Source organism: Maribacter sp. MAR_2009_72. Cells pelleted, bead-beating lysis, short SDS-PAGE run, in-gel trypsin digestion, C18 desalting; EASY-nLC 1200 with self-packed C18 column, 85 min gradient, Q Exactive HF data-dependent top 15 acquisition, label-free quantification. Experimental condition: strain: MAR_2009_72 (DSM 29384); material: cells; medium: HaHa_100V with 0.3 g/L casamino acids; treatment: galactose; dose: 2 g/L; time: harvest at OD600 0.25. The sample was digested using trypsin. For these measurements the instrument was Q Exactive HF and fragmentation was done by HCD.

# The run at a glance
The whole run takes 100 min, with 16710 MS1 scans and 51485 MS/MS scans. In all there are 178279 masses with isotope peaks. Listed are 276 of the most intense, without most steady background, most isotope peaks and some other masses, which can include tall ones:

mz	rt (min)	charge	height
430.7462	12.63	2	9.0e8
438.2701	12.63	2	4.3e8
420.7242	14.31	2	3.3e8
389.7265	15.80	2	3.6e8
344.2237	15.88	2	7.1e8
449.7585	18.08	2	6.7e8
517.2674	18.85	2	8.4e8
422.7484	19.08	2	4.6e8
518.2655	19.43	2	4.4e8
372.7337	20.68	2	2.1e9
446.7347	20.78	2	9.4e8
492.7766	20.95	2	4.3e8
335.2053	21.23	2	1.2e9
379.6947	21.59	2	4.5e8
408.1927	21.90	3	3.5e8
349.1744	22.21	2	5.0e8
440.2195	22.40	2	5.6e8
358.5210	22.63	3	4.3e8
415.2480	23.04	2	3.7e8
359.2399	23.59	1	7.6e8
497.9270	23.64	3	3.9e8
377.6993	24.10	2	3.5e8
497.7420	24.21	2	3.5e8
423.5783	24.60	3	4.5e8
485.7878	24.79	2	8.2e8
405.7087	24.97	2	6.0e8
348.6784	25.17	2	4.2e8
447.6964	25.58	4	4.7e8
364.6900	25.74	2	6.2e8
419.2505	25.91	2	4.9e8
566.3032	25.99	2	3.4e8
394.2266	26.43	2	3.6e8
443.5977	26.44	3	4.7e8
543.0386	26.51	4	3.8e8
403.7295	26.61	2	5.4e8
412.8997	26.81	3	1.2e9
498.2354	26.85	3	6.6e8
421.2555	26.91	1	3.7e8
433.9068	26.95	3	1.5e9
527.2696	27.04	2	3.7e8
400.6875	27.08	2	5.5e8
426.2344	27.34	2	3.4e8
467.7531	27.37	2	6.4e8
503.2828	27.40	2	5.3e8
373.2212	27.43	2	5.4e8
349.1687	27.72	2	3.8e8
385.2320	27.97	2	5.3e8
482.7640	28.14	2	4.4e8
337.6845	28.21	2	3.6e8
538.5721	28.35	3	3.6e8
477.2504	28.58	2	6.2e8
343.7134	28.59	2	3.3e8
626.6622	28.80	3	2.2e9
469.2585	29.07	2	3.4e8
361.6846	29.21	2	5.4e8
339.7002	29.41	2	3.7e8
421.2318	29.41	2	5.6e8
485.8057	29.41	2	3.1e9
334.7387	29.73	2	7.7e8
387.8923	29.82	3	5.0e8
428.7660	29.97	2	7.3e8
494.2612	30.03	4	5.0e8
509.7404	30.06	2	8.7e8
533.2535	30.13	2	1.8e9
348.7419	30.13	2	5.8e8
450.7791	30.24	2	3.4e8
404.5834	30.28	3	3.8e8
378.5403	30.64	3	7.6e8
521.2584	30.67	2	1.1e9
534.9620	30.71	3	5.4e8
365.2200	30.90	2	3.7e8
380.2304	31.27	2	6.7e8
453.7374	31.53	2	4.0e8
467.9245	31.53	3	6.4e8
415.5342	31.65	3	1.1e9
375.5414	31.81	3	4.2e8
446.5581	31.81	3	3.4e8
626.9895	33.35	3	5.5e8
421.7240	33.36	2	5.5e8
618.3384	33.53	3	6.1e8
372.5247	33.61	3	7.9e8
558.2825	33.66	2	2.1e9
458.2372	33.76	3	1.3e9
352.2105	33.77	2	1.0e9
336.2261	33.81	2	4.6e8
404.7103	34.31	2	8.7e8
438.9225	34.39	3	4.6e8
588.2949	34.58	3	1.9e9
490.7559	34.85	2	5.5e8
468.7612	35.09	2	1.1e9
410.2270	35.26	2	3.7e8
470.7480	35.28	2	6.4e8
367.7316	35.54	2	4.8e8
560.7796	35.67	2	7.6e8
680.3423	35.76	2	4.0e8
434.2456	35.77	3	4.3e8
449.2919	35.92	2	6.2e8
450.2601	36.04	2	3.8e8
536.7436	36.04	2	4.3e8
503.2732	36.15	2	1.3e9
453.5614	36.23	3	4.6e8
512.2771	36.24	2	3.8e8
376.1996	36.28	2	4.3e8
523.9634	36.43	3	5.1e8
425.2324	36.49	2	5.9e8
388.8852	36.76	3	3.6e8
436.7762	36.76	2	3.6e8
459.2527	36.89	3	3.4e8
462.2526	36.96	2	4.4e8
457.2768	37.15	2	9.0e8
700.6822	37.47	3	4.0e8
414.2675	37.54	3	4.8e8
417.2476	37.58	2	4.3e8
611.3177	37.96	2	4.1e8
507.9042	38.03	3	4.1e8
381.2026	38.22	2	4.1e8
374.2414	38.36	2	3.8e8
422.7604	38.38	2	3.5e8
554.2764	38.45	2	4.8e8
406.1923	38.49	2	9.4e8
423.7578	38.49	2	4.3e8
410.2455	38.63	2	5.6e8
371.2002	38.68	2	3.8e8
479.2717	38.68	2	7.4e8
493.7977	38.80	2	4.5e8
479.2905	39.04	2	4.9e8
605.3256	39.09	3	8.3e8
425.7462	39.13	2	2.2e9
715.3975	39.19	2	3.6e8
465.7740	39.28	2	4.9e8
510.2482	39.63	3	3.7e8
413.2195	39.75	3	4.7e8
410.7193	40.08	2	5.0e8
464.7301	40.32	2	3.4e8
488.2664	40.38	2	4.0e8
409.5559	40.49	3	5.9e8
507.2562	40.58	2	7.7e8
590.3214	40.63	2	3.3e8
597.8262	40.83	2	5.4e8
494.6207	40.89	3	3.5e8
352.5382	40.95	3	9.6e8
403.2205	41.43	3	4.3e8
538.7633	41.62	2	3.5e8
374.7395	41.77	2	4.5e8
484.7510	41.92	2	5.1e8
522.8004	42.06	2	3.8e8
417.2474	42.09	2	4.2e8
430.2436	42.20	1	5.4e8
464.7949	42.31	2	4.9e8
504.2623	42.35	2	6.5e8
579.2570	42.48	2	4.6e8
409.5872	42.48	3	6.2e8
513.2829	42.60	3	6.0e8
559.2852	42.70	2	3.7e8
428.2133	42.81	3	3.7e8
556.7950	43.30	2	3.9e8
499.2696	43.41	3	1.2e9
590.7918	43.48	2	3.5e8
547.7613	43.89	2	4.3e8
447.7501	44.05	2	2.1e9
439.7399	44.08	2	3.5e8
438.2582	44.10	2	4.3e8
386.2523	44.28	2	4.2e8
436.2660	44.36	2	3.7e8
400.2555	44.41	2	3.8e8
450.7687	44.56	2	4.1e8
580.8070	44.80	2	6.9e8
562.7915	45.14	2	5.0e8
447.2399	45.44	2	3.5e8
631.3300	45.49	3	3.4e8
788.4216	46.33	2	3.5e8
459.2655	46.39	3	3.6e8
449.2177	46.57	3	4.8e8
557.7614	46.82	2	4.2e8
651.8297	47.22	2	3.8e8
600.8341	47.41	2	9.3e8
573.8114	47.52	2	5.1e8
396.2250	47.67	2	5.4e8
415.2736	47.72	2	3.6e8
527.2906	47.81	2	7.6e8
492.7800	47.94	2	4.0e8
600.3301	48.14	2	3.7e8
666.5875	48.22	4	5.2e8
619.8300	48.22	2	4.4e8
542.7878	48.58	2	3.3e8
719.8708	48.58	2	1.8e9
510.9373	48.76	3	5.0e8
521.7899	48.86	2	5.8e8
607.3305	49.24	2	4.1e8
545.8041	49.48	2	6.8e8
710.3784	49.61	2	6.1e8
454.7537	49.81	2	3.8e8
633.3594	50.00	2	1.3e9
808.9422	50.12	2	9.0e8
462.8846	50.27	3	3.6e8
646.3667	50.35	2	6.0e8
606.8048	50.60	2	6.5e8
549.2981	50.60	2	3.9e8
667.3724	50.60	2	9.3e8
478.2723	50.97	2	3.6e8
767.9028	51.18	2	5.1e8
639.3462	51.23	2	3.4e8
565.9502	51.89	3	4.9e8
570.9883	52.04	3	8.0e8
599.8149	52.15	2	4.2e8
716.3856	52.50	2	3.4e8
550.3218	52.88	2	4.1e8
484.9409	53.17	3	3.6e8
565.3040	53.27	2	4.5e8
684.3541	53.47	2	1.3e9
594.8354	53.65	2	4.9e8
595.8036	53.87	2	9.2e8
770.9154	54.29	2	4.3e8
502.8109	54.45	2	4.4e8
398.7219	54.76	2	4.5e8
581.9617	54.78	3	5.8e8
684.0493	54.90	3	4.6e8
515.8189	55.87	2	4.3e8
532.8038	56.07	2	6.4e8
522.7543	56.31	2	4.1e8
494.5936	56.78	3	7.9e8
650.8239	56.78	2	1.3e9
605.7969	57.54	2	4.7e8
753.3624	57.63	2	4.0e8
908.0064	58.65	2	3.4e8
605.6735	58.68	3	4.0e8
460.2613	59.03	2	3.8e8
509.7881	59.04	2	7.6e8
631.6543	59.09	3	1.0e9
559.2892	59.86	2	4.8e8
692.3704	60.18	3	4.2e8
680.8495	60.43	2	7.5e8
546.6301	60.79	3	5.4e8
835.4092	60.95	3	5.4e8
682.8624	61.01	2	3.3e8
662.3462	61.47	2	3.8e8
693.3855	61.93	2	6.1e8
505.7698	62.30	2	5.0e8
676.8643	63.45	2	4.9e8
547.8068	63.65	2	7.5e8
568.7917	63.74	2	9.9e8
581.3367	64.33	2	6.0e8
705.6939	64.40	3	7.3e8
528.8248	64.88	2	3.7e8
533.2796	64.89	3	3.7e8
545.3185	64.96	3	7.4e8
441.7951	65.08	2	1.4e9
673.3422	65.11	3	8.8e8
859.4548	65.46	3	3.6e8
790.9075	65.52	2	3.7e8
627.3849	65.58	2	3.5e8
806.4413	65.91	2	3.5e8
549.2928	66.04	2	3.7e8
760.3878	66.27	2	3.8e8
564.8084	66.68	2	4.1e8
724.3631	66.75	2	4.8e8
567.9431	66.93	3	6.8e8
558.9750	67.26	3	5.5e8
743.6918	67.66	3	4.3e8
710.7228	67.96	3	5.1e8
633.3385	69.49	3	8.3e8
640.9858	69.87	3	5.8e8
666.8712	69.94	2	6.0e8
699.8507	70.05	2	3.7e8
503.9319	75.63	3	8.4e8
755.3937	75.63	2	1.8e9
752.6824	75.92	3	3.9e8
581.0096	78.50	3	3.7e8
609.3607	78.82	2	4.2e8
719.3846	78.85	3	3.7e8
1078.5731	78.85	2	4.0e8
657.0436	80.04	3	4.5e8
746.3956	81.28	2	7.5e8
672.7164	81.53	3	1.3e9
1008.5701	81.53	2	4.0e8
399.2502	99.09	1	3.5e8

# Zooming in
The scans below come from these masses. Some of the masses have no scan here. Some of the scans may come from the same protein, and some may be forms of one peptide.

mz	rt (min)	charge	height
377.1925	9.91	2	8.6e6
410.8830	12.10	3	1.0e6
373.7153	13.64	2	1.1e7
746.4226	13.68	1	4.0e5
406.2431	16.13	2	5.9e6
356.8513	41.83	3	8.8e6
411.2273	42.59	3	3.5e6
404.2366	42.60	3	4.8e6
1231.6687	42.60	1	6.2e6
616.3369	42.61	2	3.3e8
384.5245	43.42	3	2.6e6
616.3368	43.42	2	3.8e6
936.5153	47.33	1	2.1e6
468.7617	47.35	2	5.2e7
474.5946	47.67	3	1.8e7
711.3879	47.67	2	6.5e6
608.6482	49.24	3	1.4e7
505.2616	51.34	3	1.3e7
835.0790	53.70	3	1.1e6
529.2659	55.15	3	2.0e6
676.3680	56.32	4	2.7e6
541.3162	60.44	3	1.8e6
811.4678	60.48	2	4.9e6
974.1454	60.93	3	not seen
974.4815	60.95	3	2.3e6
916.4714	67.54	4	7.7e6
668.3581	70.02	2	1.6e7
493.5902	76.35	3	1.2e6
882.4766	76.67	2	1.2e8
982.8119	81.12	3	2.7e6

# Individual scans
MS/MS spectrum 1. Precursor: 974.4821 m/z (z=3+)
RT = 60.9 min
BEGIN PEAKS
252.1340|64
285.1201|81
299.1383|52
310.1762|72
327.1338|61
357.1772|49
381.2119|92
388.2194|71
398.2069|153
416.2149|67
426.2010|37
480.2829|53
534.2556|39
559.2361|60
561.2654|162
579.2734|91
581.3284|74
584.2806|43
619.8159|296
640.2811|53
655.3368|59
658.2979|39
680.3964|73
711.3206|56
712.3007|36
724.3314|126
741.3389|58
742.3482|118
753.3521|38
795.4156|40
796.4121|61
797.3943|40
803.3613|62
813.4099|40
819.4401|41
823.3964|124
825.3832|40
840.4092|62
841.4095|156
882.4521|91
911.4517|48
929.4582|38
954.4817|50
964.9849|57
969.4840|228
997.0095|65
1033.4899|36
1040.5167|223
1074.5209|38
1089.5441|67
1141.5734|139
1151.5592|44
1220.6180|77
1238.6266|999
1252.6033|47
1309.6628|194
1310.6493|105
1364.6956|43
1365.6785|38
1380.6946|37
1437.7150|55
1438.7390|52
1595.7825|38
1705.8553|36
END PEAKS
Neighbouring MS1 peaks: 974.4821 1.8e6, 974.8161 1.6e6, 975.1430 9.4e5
Proposed peptide: SASGLYYVIENQGTGAAPTASSDVTVAYK at M+1
Match probability: 95%
Other possibilities: none in contention
Peak assignments: 285.1201 is b4-18 | 299.1383 is internal YY-28 | 310.1762 is y2 | 327.1338 is internal YY | 357.1772 is internal IEN | 381.2119 is y3 | 388.2194 is a5 | 398.2069 is b5-18 | 416.2149 is b5 | 426.2010 is internal YYV | 480.2829 is y4 | 559.2361 is internal PTASSD | 561.2654 is b6-18 | 579.2734 is b6 | 581.3284 is y5 | 619.8159 is y12^2 | 655.3368 is y13^2 | 680.3964 is y6 | 724.3314 is b7-18 | 742.3482 is b7 | 795.4156 is y7 | 796.4121 is y7 iso1 | 813.4099 is a8 | 823.3964 is b8-18 | 841.4095 is b8 | 882.4521 is y8 | 954.4817 is b9 | 969.4840 is y9 | 1040.5167 is y10 | 1141.5734 is y11 | 1220.6180 is y12-18 | 1238.6266 is y12 | 1309.6628 is y13 | 1380.6946 is y14 | 1437.7150 is y15 | 1595.7825 is y17 | 1705.8553 is y18-18

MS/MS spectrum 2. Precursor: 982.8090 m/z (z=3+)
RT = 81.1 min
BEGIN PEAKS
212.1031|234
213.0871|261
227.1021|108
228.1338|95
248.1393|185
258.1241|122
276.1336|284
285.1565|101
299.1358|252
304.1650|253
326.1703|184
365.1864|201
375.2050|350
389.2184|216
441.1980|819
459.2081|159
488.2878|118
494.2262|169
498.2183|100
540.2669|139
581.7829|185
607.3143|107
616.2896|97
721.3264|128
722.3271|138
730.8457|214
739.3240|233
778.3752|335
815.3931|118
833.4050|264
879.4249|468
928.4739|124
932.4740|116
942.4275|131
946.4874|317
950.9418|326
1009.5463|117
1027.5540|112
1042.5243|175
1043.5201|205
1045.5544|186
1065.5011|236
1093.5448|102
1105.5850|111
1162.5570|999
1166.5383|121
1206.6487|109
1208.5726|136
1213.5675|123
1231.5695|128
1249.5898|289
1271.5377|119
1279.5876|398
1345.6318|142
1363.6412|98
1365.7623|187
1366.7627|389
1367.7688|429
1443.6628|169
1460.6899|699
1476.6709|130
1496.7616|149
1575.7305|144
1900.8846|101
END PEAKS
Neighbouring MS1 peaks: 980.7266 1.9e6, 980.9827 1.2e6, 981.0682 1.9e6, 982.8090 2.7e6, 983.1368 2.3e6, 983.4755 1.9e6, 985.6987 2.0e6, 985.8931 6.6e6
Proposed peptide: GVFAITDELVPDLDPNSPWTGNIESMK at M+1
Match probability: 99%
Other possibilities: none in contention
Peak assignments: 212.1031 is internal PN | 213.0871 is internal PD | 228.1338 is internal NI | 285.1565 is internal GNI | 299.1358 is internal PNS | 304.1650 is b3 | 326.1703 is internal PDL | 365.1864 is y3 | 375.2050 is b4 | 441.1980 is internal PDLD | 459.2081 is internal ITDE | 488.2878 is b5 | 494.2262 is y4 | 581.7829 is y10^2 | 607.3143 is y5 | 616.2896 is y11-18^2 | 722.3271 is y13-17^2 | 730.8457 is y13^2 | 778.3752 is y7 | 815.3931 is b8-18 | 833.4050 is b8 | 879.4249 is y8 | 928.4739 is b9-18 | 942.4275 is y17-17^2 | 946.4874 is b9 | 950.9418 is y17^2 | 1027.5540 is b10-18 | 1045.5544 is b10 | 1065.5011 is y9 | 1162.5570 is y10 | 1231.5695 is y11-18 | 1249.5898 is y11 | 1345.6318 is y12-18 | 1363.6412 is y12 | 1443.6628 is y13-17 | 1460.6899 is y13 | 1575.7305 is y14 | 1900.8846 is y17

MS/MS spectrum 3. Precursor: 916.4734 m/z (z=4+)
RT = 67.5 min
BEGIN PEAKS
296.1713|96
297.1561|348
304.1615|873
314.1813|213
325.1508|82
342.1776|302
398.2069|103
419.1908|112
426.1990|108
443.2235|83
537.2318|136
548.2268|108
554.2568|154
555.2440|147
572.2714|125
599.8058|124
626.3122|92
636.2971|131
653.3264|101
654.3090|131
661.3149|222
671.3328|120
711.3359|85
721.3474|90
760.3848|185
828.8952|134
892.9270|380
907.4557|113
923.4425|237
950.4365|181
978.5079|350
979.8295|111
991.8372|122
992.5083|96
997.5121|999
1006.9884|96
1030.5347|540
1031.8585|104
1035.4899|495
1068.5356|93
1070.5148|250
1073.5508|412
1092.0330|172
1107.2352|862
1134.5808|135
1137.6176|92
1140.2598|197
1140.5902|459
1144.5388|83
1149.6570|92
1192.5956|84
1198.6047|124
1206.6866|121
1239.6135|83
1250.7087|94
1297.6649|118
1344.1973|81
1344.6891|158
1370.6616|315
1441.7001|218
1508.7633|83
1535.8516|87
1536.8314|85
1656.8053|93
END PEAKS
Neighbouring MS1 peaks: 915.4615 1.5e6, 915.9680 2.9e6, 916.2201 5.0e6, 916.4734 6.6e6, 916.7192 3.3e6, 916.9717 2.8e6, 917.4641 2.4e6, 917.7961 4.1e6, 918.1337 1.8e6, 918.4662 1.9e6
Proposed peptide: GNAVTEVGPSRPISILGLDGASQAGDKFYVLEDER at M+2
Match probability: 98%
Other possibilities: none in contention
Peak assignments: 304.1615 is y2 | 314.1813 is a4 | 325.1508 is b4-17 | 342.1776 is b4 | 419.1908 is y3 | 426.1990 is b5-17 | 443.2235 is b5 | 548.2268 is y4 | 554.2568 is b6-18 | 555.2440 is b6-17 | 572.2714 is b6 | 599.8058 is y9^2 | 653.3264 is b7-18 | 654.3090 is b7-17 | 661.3149 is y5 | 671.3328 is b7 | 711.3359 is b8-17 | 721.3474 is y12^2 | 760.3848 is y6 | 828.8952 is y14^2 | 892.9270 is y16^2 | 923.4425 is y7 | 950.4365 is y17^2 | 978.5079 is y27^3 | 997.5121 is y28^3 | 1006.9884 is y18^2 | 1030.5347 is y29^3 | 1035.4899 is y19^2 | 1068.5356 is b11 | 1070.5148 is y8 | 1073.5508 is y30^3 | 1092.0330 is y20^2 | 1107.2352 is y31^3 | 1140.2598 is y32^3 | 1140.5902 is y32^3 iso1 | 1198.6047 is y9 | 1239.6135 is y23-18^2 | 1370.6616 is y11 | 1441.7001 is y12 | 1656.8053 is y14

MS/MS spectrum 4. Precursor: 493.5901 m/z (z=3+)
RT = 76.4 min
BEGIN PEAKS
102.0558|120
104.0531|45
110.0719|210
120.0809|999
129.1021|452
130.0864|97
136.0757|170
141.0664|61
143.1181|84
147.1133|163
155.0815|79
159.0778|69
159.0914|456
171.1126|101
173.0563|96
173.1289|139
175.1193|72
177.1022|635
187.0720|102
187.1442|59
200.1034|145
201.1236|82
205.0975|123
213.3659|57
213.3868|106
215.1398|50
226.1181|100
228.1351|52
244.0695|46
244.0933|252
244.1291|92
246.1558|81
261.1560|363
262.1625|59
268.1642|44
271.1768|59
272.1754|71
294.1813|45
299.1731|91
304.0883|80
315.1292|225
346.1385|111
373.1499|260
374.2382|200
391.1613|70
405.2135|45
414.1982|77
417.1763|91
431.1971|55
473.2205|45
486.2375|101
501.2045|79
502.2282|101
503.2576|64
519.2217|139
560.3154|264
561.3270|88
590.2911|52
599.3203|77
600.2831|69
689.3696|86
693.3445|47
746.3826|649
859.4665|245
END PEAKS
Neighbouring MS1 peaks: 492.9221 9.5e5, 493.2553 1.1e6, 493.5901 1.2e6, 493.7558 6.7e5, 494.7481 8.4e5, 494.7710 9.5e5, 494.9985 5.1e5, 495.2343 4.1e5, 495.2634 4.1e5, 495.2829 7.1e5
Proposed peptide: GFDGAAVIGEWLNK at M+2
Match probability: 98%
Other possibilities: none in contention
Peak assignments: 102.0558 is imm. E | 120.0809 is imm. F | 129.1021 is y1-18 | 130.0864 is y1-17 | 143.1181 is internal AV-28 | 147.1133 is y1 | 159.0778 is internal GE-28 | 159.0914 is imm. W | 171.1126 is internal AV | 173.0563 is internal DG | 177.1022 is a2 | 187.0720 is internal GE | 200.1034 is internal GAA | 205.0975 is b2 | 228.1351 is internal LN | 244.0933 is internal DGA | 244.1291 is y2-17 | 261.1560 is y2 | 299.1731 is internal GAAV | 315.1292 is internal DGAA | 373.1499 is internal GEW | 374.2382 is y3 | 391.1613 is internal FDGA | 486.2375 is internal IGEW | 501.2045 is b6-18 | 519.2217 is b6 | 560.3154 is y4 | 600.2831 is b7-18 | 689.3696 is y5 | 746.3826 is y6 | 859.4665 is y7

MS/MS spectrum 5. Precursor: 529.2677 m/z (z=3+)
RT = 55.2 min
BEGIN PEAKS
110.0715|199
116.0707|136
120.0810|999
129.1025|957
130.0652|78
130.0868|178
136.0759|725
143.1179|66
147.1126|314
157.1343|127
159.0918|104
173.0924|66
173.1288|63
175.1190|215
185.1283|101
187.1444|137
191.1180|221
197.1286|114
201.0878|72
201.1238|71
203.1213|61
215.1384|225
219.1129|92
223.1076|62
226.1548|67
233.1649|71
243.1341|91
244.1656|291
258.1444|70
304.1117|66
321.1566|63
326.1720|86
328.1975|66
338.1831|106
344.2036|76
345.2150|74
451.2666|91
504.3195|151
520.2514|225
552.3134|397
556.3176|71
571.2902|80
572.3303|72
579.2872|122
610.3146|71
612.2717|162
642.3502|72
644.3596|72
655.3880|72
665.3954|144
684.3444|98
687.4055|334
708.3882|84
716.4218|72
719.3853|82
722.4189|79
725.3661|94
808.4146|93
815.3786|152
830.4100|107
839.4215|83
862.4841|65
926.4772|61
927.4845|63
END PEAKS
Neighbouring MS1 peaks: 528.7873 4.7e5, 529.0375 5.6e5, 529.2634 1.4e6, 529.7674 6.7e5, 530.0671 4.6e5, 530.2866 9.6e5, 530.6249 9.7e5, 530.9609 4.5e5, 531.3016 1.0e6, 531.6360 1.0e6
Proposed peptide: AFFSGFAHVINAM[Oxidation]R at M+2
Match probability: 35%
Other possibilities: other - 65%
From: Methylglutaconyl-CoA hydratase (SAMN05192545_3546, A0ABY0UYG6, Maribacter dokdonensis), if the peptide is right
Peak assignments: 110.0715 is imm. H | 120.0810 is imm. F | 175.1190 is y1 | 191.1180 is a2 | 219.1129 is b2 | 338.1831 is a3 | 556.3176 is y5-64 | 655.3880 is y6-64 | 719.3853 is y6 | 839.4215 is y7-17 | 927.4845 is y8

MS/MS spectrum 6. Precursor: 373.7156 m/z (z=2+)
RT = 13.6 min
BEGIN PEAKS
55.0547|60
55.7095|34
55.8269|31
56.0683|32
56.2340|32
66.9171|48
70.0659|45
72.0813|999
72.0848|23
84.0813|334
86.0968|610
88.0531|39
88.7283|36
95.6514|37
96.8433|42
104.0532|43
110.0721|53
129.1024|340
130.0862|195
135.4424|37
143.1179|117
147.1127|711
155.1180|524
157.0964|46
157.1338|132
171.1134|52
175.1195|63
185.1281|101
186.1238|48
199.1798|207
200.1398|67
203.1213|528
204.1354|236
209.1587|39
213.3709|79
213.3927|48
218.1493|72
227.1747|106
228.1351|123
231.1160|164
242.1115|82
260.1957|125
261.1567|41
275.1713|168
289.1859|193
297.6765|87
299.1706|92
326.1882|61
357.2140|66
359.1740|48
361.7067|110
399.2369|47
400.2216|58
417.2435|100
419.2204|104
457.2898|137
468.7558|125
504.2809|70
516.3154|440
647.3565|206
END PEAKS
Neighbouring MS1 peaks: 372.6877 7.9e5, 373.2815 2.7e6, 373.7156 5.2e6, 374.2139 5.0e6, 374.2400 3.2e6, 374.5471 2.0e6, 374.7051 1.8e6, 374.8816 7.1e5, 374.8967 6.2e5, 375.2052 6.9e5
Proposed peptide: VMVQAAK
Match probability: 99%
Other possibilities: none in contention
Peak assignments: 72.0813 is imm. V | 84.0813 is imm. K-17 | 104.0532 is imm. M | 129.1024 is y1-18 | 130.0862 is y1-17 | 147.1127 is y1 | 200.1398 is y2-18 | 203.1213 is a2 | 218.1493 is y2 | 228.1351 is internal VQ | 231.1160 is b2 | 289.1859 is y3 | 299.1706 is internal VQA | 359.1740 is internal MVQ | 399.2369 is y4-18 | 400.2216 is y4-17 | 417.2435 is y4 | 516.3154 is y5 | 647.3565 is y6

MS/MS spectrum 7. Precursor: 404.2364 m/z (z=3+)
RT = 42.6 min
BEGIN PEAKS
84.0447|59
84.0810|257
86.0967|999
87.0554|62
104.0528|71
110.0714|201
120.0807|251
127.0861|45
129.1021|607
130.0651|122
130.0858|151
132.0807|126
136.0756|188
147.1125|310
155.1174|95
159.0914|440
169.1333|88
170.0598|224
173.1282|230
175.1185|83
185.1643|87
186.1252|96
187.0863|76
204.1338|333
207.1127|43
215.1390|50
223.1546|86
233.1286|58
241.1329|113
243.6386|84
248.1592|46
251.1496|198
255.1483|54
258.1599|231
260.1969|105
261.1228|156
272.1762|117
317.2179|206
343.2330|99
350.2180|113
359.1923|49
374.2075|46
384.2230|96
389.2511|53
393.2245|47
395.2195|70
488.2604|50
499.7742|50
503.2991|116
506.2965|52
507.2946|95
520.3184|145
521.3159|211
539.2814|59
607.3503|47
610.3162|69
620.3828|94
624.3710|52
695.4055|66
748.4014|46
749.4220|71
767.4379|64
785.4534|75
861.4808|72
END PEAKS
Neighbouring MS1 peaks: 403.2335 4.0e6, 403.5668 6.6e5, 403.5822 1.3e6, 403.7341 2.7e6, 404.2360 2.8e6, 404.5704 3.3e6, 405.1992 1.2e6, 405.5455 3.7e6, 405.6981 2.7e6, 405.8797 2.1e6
Proposed peptide: VLHIGSTWIGK
Match probability: 99%
Other possibilities: none in contention
From: GNAT family N-acetyltransferase (CJ263_00445, A0A223V0G3, Maribacter cobaltidurans)
Peak assignments: 84.0810 is imm. K-17 | 86.0967 is imm. L/I | 110.0714 is imm. H | 129.1021 is y1-18 | 130.0858 is y1-17 | 147.1125 is y1 | 159.0914 is imm. W | 185.1643 is a2 | 186.1252 is y2-18 | 204.1338 is y2 | 243.6386 is y4-17^2 | 317.2179 is y3 | 350.2180 is b3 | 359.1923 is internal IGST | 499.7742 is y9^2 | 503.2991 is y4 | 520.3184 is b5 | 607.3503 is b6 | 748.4014 is y7 | 861.4808 is y8

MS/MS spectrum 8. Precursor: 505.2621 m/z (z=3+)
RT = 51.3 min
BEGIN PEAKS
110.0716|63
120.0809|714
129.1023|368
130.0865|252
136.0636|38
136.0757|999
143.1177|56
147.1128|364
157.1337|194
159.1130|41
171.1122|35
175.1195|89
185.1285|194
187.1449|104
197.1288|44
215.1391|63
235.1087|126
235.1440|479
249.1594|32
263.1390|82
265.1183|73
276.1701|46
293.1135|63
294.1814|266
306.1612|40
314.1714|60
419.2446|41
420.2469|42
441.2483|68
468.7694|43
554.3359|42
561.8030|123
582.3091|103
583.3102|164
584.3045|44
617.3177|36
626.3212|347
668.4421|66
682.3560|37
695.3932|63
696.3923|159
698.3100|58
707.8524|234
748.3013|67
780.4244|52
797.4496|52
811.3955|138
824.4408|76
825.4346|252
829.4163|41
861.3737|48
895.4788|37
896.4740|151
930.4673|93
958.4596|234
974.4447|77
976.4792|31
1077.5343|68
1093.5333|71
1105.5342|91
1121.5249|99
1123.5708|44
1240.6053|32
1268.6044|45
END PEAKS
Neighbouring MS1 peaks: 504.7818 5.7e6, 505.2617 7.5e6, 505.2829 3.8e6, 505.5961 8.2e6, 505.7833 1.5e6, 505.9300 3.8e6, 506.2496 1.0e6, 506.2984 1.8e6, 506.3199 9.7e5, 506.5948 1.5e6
Proposed peptide: VYEADRPELFFK
Match probability: 99%
Other possibilities: none in contention
Peak assignments: 120.0809 is imm. F | 129.1023 is y1-18 | 130.0865 is y1-17 | 136.0757 is imm. Y | 147.1128 is y1 | 235.1440 is a2 | 263.1390 is b2 | 265.1183 is internal YE-28 | 276.1701 is y2-18 | 293.1135 is internal YE | 294.1814 is y2 | 441.2483 is y3 | 468.7694 is y7^2 | 554.3359 is y4 | 561.8030 is y9^2 | 617.3177 is y10-18^2 | 626.3212 is y10^2 | 707.8524 is y11^2 | 780.4244 is y6
Probably co-isolated: LAEIYLMR/2 at m/z 504.78, with 175.1195 is y1 | 185.1285 is b2 | 306.1612 is y2 | 314.1714 is b3 | 419.2446 is y3 | 582.3091 is y4 | 695.3932 is y5

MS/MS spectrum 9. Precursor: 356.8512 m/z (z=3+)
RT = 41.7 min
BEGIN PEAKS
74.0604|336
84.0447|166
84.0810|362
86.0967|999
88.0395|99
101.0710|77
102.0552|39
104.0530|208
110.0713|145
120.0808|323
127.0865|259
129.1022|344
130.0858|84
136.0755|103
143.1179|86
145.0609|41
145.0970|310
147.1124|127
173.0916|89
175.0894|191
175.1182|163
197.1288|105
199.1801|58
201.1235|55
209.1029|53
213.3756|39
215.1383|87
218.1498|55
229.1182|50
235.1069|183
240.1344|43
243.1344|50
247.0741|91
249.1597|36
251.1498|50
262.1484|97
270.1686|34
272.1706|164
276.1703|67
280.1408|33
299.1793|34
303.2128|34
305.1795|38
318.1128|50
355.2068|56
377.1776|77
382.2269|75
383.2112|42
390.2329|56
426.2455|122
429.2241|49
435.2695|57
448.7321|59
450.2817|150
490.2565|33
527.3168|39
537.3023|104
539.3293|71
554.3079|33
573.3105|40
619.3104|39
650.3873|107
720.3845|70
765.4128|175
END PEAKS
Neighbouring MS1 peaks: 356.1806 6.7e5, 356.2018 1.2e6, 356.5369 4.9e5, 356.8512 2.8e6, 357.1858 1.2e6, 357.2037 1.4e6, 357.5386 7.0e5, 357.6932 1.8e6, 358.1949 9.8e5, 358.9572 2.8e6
Proposed peptide: TAMDLFKDK
Match probability: 99%
Other possibilities: none in contention
Peak assignments: 74.0604 is y1^2 | 84.0810 is imm. K-17 | 86.0967 is imm. L/I | 88.0395 is imm. D | 104.0530 is imm. M | 120.0808 is imm. F | 129.1022 is y1-18 | 130.0858 is y1-17 | 145.0970 is a2 | 147.1124 is y1 | 173.0916 is b2 | 201.1235 is internal DL-28 | 229.1182 is internal DL | 247.0741 is internal MD | 276.1703 is internal FK | 318.1128 is internal AMD | 383.2112 is y6^2 | 390.2329 is y3 | 448.7321 is y7^2 | 537.3023 is y4 | 650.3873 is y5 | 765.4128 is y6

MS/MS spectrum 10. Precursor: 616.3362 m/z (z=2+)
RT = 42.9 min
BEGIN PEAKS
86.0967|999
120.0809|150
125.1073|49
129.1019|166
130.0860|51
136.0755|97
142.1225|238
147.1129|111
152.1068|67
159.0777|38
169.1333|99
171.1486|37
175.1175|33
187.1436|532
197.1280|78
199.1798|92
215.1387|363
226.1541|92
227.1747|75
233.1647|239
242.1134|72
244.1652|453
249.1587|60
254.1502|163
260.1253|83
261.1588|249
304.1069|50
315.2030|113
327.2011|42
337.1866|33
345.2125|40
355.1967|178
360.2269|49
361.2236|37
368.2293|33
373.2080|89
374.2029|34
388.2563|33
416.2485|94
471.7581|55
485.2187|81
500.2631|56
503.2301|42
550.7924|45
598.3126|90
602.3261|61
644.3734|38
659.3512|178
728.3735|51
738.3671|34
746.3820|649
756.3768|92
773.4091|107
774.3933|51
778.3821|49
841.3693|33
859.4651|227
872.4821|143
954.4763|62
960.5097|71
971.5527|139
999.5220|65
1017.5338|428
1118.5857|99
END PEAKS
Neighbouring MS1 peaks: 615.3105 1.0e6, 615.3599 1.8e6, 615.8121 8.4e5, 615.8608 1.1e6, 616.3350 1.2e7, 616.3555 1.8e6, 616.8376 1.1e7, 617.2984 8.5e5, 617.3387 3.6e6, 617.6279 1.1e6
Proposed peptide: LTGTISGWTAPK
Match probability: 99%
Other possibilities: none in contention
Peak assignments: 86.0967 is imm. L/I | 129.1019 is y1-18 | 130.0860 is y1-17 | 147.1129 is y1 | 159.0777 is internal TG | 187.1436 is a2 | 197.1280 is b2-18 | 215.1387 is b2 | 226.1541 is y2-18 | 242.1134 is internal TGT-18 | 244.1652 is y2 | 254.1502 is b3-18 | 260.1253 is internal TGT | 315.2030 is y3 | 345.2125 is a4 | 355.1967 is b4-18 | 373.2080 is b4 | 416.2485 is y4 | 471.7581 is y9-18^2 | 500.2631 is y10-18^2 | 550.7924 is y11-18^2 | 602.3261 is y5 | 659.3512 is y6 | 728.3735 is y7-18 | 746.3820 is y7 | 859.4651 is y8 | 960.5097 is y9 | 999.5220 is y10-18 | 1017.5338 is y10 | 1118.5857 is y11

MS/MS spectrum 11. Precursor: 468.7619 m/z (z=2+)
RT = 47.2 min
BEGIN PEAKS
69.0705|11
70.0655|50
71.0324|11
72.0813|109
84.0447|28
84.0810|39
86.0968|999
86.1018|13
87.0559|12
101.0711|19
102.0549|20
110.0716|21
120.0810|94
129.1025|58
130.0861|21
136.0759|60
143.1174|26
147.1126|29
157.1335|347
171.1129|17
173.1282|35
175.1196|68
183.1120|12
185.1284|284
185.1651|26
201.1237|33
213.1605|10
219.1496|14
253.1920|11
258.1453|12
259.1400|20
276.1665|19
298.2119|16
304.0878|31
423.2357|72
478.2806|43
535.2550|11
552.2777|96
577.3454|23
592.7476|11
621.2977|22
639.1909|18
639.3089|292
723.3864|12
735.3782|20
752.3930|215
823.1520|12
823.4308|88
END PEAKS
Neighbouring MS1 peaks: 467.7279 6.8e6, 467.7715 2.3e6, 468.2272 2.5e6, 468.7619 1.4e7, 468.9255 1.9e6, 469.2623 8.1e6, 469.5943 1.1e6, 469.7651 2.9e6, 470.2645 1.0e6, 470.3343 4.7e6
Proposed peptide: LALSEFTR
Match probability: 99%
Other possibilities: none in contention
From: Methylglutaconyl-CoA hydratase (SAMN05192545_3546, A0ABY0UYG6, Maribacter dokdonensis)
Peak assignments: 84.0447 is imm. E-18 | 86.0968 is imm. L/I | 102.0549 is imm. E | 120.0810 is imm. F | 157.1335 is a2 | 173.1282 is internal LS-28 | 175.1196 is y1 | 183.1120 is internal LS-18 | 185.1284 is b2 | 201.1237 is internal LS | 259.1400 is y2-17 | 276.1665 is y2 | 298.2119 is b3 | 423.2357 is y3 | 535.2550 is y4-17 | 552.2777 is y4 | 621.2977 is y5-18 | 639.3089 is y5 | 752.3930 is y6 | 823.4308 is y7

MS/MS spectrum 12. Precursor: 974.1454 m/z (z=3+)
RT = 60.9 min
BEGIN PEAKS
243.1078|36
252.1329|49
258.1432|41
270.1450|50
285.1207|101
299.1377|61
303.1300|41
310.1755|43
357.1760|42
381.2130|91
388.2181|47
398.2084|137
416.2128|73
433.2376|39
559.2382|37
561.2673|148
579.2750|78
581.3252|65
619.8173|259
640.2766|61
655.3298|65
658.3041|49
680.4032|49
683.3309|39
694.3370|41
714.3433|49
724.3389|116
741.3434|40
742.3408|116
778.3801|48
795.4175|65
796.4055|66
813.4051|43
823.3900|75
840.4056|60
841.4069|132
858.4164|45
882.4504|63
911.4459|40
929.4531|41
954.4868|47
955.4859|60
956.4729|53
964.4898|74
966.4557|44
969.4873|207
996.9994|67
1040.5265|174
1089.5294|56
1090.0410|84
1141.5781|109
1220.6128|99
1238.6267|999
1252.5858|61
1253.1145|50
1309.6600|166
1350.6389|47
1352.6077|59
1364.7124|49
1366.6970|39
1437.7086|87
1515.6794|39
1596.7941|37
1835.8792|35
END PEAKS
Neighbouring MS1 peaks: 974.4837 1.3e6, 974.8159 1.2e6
Proposed peptide: SASGLYYVIENQGTGAAPTASSDVTVAYK
Match probability: 99%
Other possibilities: none in contention
Peak assignments: 243.1078 is internal NQ | 252.1329 is internal APT-18 | 258.1432 is internal SGL | 270.1450 is internal APT | 285.1207 is b4-18 | 303.1300 is b4 | 310.1755 is y2 | 357.1760 is internal IEN | 381.2130 is y3 | 388.2181 is a5 | 398.2084 is y7^2 | 416.2128 is b5 | 559.2382 is internal PTASSD | 561.2673 is b6-18 | 579.2750 is b6 | 581.3252 is y5 | 619.8173 is y12^2 | 655.3298 is y13^2 | 680.4032 is y6 | 714.3433 is a7 | 724.3389 is b7-18 | 742.3408 is b7 | 795.4175 is y7 | 823.3900 is b8-18 | 841.4069 is b8 | 882.4504 is y8 | 954.4868 is b9 | 969.4873 is y9 | 1040.5265 is y10 | 1090.0410 is y22^2 | 1141.5781 is y11 | 1220.6128 is y12-18 | 1238.6267 is y12 | 1253.1145 is y24^2 | 1309.6600 is y13 | 1437.7086 is y15

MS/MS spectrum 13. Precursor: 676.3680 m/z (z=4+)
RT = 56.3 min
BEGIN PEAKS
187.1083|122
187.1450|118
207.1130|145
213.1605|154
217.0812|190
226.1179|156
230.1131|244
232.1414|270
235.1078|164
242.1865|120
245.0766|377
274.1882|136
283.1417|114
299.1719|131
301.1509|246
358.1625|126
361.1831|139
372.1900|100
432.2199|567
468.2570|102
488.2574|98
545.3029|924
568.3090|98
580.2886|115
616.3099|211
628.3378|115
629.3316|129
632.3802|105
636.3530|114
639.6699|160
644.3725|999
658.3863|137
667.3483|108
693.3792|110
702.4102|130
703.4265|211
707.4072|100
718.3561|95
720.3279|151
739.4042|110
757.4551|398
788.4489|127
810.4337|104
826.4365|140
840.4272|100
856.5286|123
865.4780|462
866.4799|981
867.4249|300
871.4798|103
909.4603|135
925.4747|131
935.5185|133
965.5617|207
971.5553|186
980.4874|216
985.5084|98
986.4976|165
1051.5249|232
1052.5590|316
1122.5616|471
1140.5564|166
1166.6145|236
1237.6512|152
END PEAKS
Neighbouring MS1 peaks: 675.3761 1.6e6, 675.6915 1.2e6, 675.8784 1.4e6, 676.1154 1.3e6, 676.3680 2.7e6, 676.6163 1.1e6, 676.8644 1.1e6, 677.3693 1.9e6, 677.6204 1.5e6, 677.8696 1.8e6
Proposed peptide: DEIKPQVDKYTIN[Deamidated]GKDVIVLAEGR at M+1
Match probability: 90%
Other possibilities: none in contention
Peak assignments: 217.0812 is a2 | 232.1414 is y2 | 245.0766 is b2 | 301.1509 is internal N[Deamidated]GK | 358.1625 is b3 | 361.1831 is y3 | 432.2199 is y4 | 545.3029 is y5 | 568.3090 is internal PQVDK | 636.3530 is y12^2 | 644.3725 is y6 | 739.4042 is y20^3 | 757.4551 is y7 | 810.4337 is b7 | 856.5286 is y8 | 925.4747 is b8 | 971.5553 is y9

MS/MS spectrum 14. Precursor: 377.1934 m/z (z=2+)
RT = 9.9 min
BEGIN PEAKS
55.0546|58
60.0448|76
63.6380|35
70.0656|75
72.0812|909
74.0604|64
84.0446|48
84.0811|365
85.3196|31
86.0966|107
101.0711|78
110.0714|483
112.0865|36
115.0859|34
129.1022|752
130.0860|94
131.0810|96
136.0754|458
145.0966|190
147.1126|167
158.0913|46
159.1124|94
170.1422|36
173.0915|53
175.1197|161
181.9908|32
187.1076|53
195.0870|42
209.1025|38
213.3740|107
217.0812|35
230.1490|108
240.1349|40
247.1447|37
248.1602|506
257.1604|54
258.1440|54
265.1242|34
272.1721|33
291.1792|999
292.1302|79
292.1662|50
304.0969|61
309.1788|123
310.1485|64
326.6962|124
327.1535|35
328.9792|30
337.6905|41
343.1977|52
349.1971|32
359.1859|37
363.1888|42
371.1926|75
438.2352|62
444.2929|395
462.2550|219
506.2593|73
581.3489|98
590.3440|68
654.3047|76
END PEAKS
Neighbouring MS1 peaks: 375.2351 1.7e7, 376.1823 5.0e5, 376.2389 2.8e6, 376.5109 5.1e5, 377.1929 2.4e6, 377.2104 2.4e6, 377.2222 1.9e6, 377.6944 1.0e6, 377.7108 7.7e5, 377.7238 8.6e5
Proposed peptide: unassigned

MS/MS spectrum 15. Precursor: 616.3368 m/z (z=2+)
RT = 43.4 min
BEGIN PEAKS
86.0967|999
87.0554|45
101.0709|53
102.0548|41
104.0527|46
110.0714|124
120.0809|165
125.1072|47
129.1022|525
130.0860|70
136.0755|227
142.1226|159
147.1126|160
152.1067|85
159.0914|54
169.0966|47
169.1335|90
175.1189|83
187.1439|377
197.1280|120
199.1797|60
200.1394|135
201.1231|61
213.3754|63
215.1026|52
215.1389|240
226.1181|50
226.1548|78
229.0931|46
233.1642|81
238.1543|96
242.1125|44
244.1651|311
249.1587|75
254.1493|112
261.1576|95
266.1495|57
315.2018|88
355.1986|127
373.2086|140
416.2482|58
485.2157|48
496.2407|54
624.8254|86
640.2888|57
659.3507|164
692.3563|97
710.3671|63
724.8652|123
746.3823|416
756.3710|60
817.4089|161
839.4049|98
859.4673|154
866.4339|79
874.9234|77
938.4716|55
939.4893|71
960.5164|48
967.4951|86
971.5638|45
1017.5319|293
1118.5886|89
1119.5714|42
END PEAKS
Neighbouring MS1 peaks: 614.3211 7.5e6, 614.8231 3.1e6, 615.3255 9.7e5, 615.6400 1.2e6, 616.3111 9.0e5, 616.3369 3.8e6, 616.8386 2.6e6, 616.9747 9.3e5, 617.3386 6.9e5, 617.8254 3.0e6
Same precursor as scan 10. The peaks in common include that scan's y3, y4, y6, y7, y8, y9, y10 and y11.
Proposed peptide: LTGTISGWTAPK
Match probability: 99%
Other possibilities: none in contention
Peak assignments: 86.0967 is imm. L/I | 129.1022 is y1-18 | 130.0860 is y1-17 | 147.1126 is y1 | 159.0914 is imm. W | 169.0966 is internal AP | 187.1439 is a2 | 197.1280 is b2-18 | 201.1231 is internal IS | 215.1389 is b2 | 226.1548 is y2-18 | 244.1651 is y2 | 254.1493 is b3-18 | 315.2018 is y3 | 355.1986 is b4-18 | 373.2086 is b4 | 416.2482 is y4 | 659.3507 is y6 | 746.3823 is y7 | 859.4673 is y8 | 960.5164 is y9 | 1017.5319 is y10 | 1118.5886 is y11

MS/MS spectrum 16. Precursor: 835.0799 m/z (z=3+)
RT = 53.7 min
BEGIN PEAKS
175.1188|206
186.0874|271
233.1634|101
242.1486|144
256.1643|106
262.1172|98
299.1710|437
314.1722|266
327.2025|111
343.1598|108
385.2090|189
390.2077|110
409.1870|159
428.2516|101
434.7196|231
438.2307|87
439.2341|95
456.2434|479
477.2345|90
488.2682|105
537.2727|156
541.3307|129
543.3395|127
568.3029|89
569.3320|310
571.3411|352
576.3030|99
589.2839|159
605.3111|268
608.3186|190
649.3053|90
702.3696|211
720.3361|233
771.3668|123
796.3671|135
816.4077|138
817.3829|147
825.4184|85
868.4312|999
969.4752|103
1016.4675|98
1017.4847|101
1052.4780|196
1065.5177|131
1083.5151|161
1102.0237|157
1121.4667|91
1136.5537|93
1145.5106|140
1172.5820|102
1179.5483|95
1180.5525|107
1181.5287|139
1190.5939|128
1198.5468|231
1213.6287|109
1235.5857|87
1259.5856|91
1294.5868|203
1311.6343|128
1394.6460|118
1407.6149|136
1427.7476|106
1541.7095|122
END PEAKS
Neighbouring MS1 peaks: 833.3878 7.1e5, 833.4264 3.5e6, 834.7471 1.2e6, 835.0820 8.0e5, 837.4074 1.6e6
Proposed peptide: EGKGTLSTESTVLDNTPYAFNTR at M+2
Match probability: 99%
Other possibilities: none in contention
Peak assignments: 175.1188 is y1 | 343.1598 is internal LDN | 390.2077 is y3 | 434.7196 is y7^2 | 537.2727 is y4 | 568.3029 is b6-18 | 608.3186 is y5 | 771.3668 is y6 | 868.4312 is y7 | 969.4752 is y8 | 1065.5177 is y19^2 | 1083.5151 is y9 | 1172.5820 is b12-18 | 1180.5525 is y10-18 | 1181.5287 is y10-17 | 1190.5939 is b12 | 1198.5468 is y10 | 1294.5868 is y11-17 | 1311.6343 is y11

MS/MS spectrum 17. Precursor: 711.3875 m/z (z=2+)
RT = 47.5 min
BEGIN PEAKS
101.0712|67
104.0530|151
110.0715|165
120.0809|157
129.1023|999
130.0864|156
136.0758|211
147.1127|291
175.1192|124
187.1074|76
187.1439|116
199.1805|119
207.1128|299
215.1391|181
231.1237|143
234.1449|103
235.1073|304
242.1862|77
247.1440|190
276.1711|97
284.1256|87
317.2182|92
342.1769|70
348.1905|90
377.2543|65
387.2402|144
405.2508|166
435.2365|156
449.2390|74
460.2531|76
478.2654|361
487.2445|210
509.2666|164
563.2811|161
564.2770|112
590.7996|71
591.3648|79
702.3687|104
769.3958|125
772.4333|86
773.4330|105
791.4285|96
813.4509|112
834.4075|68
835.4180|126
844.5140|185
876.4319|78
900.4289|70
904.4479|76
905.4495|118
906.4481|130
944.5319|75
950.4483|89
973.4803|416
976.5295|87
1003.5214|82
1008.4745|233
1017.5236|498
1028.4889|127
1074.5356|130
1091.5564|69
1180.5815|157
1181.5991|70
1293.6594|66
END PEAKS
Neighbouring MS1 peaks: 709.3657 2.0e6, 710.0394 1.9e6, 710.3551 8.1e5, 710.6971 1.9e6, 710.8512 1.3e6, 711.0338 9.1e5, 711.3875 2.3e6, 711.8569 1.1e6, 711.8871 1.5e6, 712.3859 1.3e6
Proposed peptide: KLYPEAELPSFK
Match probability: 99%
Other possibilities: none in contention
Peak assignments: 120.0809 is imm. F | 129.1023 is y1-18 | 130.0864 is y1-17 | 136.0758 is imm. Y | 147.1127 is y1 | 242.1862 is b2 | 276.1711 is y2-18 | 377.2543 is a3 | 387.2402 is b3-18 | 405.2508 is b3 | 460.2531 is y4-18 | 478.2654 is y4 | 509.2666 is y9^2 | 590.7996 is y10^2 | 791.4285 is y7 | 1017.5236 is y9 | 1180.5815 is y10 | 1293.6594 is y11

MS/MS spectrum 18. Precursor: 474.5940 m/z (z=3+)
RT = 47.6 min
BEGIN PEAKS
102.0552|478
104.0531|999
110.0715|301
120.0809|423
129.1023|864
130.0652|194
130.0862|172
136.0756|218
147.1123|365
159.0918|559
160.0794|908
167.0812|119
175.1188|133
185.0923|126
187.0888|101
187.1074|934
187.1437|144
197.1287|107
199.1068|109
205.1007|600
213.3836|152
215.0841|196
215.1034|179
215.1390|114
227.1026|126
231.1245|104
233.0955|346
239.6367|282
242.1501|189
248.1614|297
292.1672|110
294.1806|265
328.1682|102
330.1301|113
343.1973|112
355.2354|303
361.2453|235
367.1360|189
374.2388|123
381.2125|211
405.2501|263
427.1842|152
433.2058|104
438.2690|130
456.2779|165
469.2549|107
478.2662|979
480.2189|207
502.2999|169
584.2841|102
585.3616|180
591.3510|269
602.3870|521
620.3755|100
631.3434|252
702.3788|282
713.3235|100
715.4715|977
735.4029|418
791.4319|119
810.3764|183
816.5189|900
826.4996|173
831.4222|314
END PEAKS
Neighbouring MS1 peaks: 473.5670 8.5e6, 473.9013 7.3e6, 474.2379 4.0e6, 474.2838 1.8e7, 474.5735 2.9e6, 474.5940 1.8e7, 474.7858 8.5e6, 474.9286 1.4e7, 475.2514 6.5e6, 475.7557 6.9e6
Same neutral mass as scan 17, at another charge and at about the same time. Recurring here: that scan's b3, y1, y4 and y7.
Proposed peptide: KLYPEAELPSFK
Match probability: 99%
Other possibilities: none in contention
Peak assignments: 102.0552 is imm. E | 120.0809 is imm. F | 129.1023 is y1-18 | 130.0862 is y1-17 | 136.0756 is imm. Y | 147.1123 is y1 | 231.1245 is y4-17^2 | 239.6367 is y4^2 | 294.1806 is y2 | 330.1301 is internal EAE | 381.2125 is y3 | 405.2501 is b3 | 427.1842 is internal PEAE | 478.2662 is y4 | 502.2999 is b4 | 591.3510 is y5 | 631.3434 is b5 | 702.3788 is b6 | 791.4319 is y7 | 831.4222 is b7

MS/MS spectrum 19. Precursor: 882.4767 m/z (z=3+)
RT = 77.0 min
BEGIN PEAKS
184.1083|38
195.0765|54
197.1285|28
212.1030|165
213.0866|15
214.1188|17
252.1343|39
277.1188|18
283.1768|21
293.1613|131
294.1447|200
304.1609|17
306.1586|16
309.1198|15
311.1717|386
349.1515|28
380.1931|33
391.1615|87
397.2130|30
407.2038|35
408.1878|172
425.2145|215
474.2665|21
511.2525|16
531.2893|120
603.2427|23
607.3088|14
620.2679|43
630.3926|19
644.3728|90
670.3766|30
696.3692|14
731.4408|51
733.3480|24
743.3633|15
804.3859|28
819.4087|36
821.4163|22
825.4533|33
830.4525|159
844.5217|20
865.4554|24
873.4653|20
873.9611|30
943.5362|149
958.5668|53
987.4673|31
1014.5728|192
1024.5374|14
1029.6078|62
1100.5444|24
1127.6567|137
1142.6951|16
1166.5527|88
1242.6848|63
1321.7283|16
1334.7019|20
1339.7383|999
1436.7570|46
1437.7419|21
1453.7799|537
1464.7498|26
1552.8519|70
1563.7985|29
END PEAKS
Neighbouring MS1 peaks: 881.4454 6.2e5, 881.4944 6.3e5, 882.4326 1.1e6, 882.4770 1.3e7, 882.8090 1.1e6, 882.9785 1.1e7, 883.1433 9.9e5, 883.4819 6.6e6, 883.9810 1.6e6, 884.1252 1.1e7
Proposed peptide: IGYGPHSAGFLTSGGTLANLTALLSAR
Match probability: 90%
Other possibilities: none in contention
Peak assignments: 630.3926 is y6 | 731.4408 is y7 | 743.3633 is b16-18^2 | 844.5217 is y8 | 958.5668 is y9 | 987.4673 is b10 | 1029.6078 is y10 | 1100.5444 is b11 | 1142.6951 is y11
Probably co-isolated: NPVNPDLALWLGGIER/2 at m/z 882.48, with 212.1030 is b2 | 304.1609 is y2 | 311.1717 is b3 | 425.2145 is b4 | 474.2665 is y4 | 531.2893 is y5 | 644.3728 is y6 | 821.4163 is b8 | 830.4525 is y7 | 943.5362 is y8 | 1014.5728 is y9 | 1127.6567 is y10 | 1242.6848 is y11 | 1339.7383 is y12 | 1453.7799 is y13 | 1552.8519 is y14

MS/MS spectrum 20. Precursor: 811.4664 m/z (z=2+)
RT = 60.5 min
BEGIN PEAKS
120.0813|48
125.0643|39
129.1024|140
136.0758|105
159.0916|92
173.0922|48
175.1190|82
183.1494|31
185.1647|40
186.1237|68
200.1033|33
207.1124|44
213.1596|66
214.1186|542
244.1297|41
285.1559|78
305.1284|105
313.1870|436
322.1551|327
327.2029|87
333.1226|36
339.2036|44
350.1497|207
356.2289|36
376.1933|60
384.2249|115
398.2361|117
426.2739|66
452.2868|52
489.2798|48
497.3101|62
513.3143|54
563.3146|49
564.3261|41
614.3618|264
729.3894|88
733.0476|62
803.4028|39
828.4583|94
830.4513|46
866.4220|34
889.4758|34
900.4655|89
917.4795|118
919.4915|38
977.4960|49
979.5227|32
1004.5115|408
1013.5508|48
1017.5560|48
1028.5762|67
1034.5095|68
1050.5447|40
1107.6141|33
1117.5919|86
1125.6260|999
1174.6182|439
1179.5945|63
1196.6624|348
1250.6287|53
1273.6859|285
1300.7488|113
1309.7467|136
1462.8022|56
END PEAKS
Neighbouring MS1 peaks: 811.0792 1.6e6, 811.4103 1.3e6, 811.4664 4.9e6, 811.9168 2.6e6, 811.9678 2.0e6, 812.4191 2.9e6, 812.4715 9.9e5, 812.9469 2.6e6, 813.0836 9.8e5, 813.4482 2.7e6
Proposed peptide: VNVIAPSLVDTPLAGR
Match probability: 99%
Other possibilities: none in contention
Peak assignments: 175.1190 is y1 | 185.1647 is internal VI-28 | 186.1237 is a2 | 213.1596 is internal VI | 214.1186 is b2 | 313.1870 is b3 | 327.2029 is internal NVI | 339.2036 is internal PLAG | 426.2739 is b4 | 497.3101 is b5 | 513.3143 is y5 | 563.3146 is y11^2 | 614.3618 is y6 | 729.3894 is y7 | 828.4583 is y8 | 1028.5762 is y10 | 1107.6141 is y11-18 | 1125.6260 is y11 | 1196.6624 is y12 | 1309.7467 is y13
Probably co-isolated: WYVGISSNNLLNSR/2 at m/z 811.92, with 350.1497 is b2 | 376.1933 is y3 | 489.2798 is y4 | 830.4513 is y7 | 917.4795 is y8 | 1004.5115 is y9 | 1117.5919 is y10 | 1174.6182 is y11 | 1273.6859 is y12

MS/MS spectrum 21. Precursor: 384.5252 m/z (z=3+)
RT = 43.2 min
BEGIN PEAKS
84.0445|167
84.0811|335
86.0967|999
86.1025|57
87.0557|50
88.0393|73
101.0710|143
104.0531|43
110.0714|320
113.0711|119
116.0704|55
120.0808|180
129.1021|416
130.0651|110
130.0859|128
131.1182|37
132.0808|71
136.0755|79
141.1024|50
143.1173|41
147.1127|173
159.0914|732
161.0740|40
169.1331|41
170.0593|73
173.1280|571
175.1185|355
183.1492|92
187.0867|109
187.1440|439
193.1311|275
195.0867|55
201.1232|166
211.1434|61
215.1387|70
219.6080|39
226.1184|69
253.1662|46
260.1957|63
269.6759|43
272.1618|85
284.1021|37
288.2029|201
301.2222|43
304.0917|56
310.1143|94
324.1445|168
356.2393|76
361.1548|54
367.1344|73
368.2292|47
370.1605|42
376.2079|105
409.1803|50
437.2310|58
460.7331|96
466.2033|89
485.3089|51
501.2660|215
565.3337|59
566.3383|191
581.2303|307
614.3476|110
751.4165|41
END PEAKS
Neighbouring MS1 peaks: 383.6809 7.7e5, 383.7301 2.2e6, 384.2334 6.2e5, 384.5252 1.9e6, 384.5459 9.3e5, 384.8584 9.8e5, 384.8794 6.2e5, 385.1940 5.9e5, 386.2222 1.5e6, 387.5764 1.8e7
Proposed peptide: DGHGVDWPIR
Match probability: 95%
Other possibilities: none in contention
From: GMC family oxidoreductase (CJ263_16900, A0A223V930, Maribacter cobaltidurans)
Peak assignments: 86.0967 is imm. L/I | 88.0393 is a1 | 110.0714 is imm. H | 159.0914 is imm. W | 175.1185 is y1 | 193.1311 is y3^2 | 288.2029 is y2 | 310.1143 is b3 | 367.1344 is b4 | 368.2292 is y3-17 | 409.1803 is internal HGVD | 466.2033 is b5 | 581.2303 is b6

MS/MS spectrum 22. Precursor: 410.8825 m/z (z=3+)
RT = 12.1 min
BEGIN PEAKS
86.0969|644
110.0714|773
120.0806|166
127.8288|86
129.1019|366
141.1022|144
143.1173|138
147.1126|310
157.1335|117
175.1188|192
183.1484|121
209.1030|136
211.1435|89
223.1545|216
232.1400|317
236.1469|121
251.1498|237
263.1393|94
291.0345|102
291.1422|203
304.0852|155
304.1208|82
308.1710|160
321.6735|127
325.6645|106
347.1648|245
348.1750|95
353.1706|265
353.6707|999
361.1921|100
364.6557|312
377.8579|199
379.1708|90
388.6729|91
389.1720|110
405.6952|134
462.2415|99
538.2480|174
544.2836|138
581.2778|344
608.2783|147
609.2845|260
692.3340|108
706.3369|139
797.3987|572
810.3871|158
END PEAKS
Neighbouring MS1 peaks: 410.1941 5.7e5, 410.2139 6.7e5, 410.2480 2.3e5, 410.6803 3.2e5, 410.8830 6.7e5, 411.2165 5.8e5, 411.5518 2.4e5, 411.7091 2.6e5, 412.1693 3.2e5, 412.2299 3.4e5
Proposed peptide: VAHLTQPHN[Deamidated]GR
Match probability: 99%
Other possibilities: none in contention
From: GMC family oxidoreductase (CJ263_16900, A0A223V930, Maribacter cobaltidurans)
Peak assignments: 86.0969 is imm. L/I | 110.0714 is imm. H | 143.1173 is a2 | 175.1188 is y1 | 232.1400 is y2 | 291.1422 is y5^2 | 308.1710 is b3 | 347.1648 is y3 | 377.8579 is y10^3 | 405.6952 is y7^2 | 462.2415 is y8^2 | 581.2778 is y5 | 810.3871 is y7

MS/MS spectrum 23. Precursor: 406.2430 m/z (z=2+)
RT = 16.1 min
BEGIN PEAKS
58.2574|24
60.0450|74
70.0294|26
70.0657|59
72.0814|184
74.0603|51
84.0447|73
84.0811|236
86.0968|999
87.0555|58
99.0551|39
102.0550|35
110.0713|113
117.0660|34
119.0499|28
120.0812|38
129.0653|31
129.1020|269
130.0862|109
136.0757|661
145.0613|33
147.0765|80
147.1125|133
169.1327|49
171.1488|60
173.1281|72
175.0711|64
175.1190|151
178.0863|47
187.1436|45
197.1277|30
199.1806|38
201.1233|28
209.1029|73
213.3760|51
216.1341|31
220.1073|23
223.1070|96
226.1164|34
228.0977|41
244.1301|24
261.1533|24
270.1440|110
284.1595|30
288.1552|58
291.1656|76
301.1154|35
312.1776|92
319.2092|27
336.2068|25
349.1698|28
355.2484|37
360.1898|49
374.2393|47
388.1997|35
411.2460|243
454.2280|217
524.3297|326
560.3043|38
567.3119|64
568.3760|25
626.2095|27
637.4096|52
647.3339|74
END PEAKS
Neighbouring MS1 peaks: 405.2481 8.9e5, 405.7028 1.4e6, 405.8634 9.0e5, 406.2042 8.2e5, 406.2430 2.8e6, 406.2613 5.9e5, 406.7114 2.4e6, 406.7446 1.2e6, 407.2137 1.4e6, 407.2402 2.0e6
Proposed peptide: SSILVHR
Match probability: 99%
Other possibilities: none in contention
Peak assignments: 60.0450 is a1 | 72.0814 is imm. V | 86.0968 is imm. L/I | 110.0713 is imm. H | 147.0765 is a2 | 173.1281 is internal SI-28 | 175.0711 is b2 | 175.1190 is y1 | 201.1233 is internal SI | 270.1440 is b3-18 | 288.1552 is b3 | 312.1776 is y2 | 319.2092 is y5^2 | 411.2460 is y3 | 524.3297 is y4 | 637.4096 is y5

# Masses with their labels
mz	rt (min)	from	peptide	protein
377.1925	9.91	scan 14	unknown	-
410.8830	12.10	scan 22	VAHLTQPHN[Deamidated]GR	GMC family oxidoreductase (A0A223V930)
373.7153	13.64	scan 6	VMVQAAK	-
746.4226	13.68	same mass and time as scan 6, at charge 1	VMVQAAK	-
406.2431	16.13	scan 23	SSILVHR	-
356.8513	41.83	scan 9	TAMDLFKDK	-
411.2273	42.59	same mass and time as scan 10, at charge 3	LTGTISGWTAPK	-
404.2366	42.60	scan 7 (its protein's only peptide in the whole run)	VLHIGSTWIGK	GNAT family N-acetyltransferase (A0A223V0G3) (rests on one peptide)
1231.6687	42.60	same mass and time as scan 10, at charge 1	LTGTISGWTAPK	-
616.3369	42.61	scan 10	LTGTISGWTAPK	-
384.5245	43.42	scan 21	DGHGVDWPIR	GMC family oxidoreductase (A0A223V930)
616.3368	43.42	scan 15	LTGTISGWTAPK	-
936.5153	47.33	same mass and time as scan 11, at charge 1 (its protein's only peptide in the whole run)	LALSEFTR	Methylglutaconyl-CoA hydratase (A0ABY0UYG6) (rests on one peptide)
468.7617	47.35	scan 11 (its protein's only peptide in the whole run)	LALSEFTR	Methylglutaconyl-CoA hydratase (A0ABY0UYG6) (rests on one peptide)
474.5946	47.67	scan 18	KLYPEAELPSFK	-
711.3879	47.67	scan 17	KLYPEAELPSFK	-
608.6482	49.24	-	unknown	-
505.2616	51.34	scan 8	VYEADRPELFFK	-
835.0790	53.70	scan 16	EGKGTLSTESTVLDNTPYAFNTR at M+2	-
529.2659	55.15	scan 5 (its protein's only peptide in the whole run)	AFFSGFAHVINAM[Oxidation]R at M+2 (only a guess)	Methylglutaconyl-CoA hydratase (A0ABY0UYG6), if the peptide is right (rests on one peptide)
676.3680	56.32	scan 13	DEIKPQVDKYTIN[Deamidated]GKDVIVLAEGR at M+1	-
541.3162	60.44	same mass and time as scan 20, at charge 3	VNVIAPSLVDTPLAGR	-
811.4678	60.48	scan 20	VNVIAPSLVDTPLAGR	-
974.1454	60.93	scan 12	SASGLYYVIENQGTGAAPTASSDVTVAYK	-
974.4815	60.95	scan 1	SASGLYYVIENQGTGAAPTASSDVTVAYK at M+1	-
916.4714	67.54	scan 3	GNAVTEVGPSRPISILGLDGASQAGDKFYVLEDER at M+2	-
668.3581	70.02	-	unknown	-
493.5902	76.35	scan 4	GFDGAAVIGEWLNK at M+2	-
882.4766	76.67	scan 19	IGYGPHSAGFLTSGGTLANLTALLSAR	-
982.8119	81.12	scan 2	GVFAITDELVPDLDPNSPWTGNIESMK at M+1	-

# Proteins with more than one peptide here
- Scans 21 and 22: 2 peptides of GMC family oxidoreductase (CJ263_16900, A0A223V930, Maribacter cobaltidurans). These scans cover residues 142-151 and 214-224 of its 566 residues.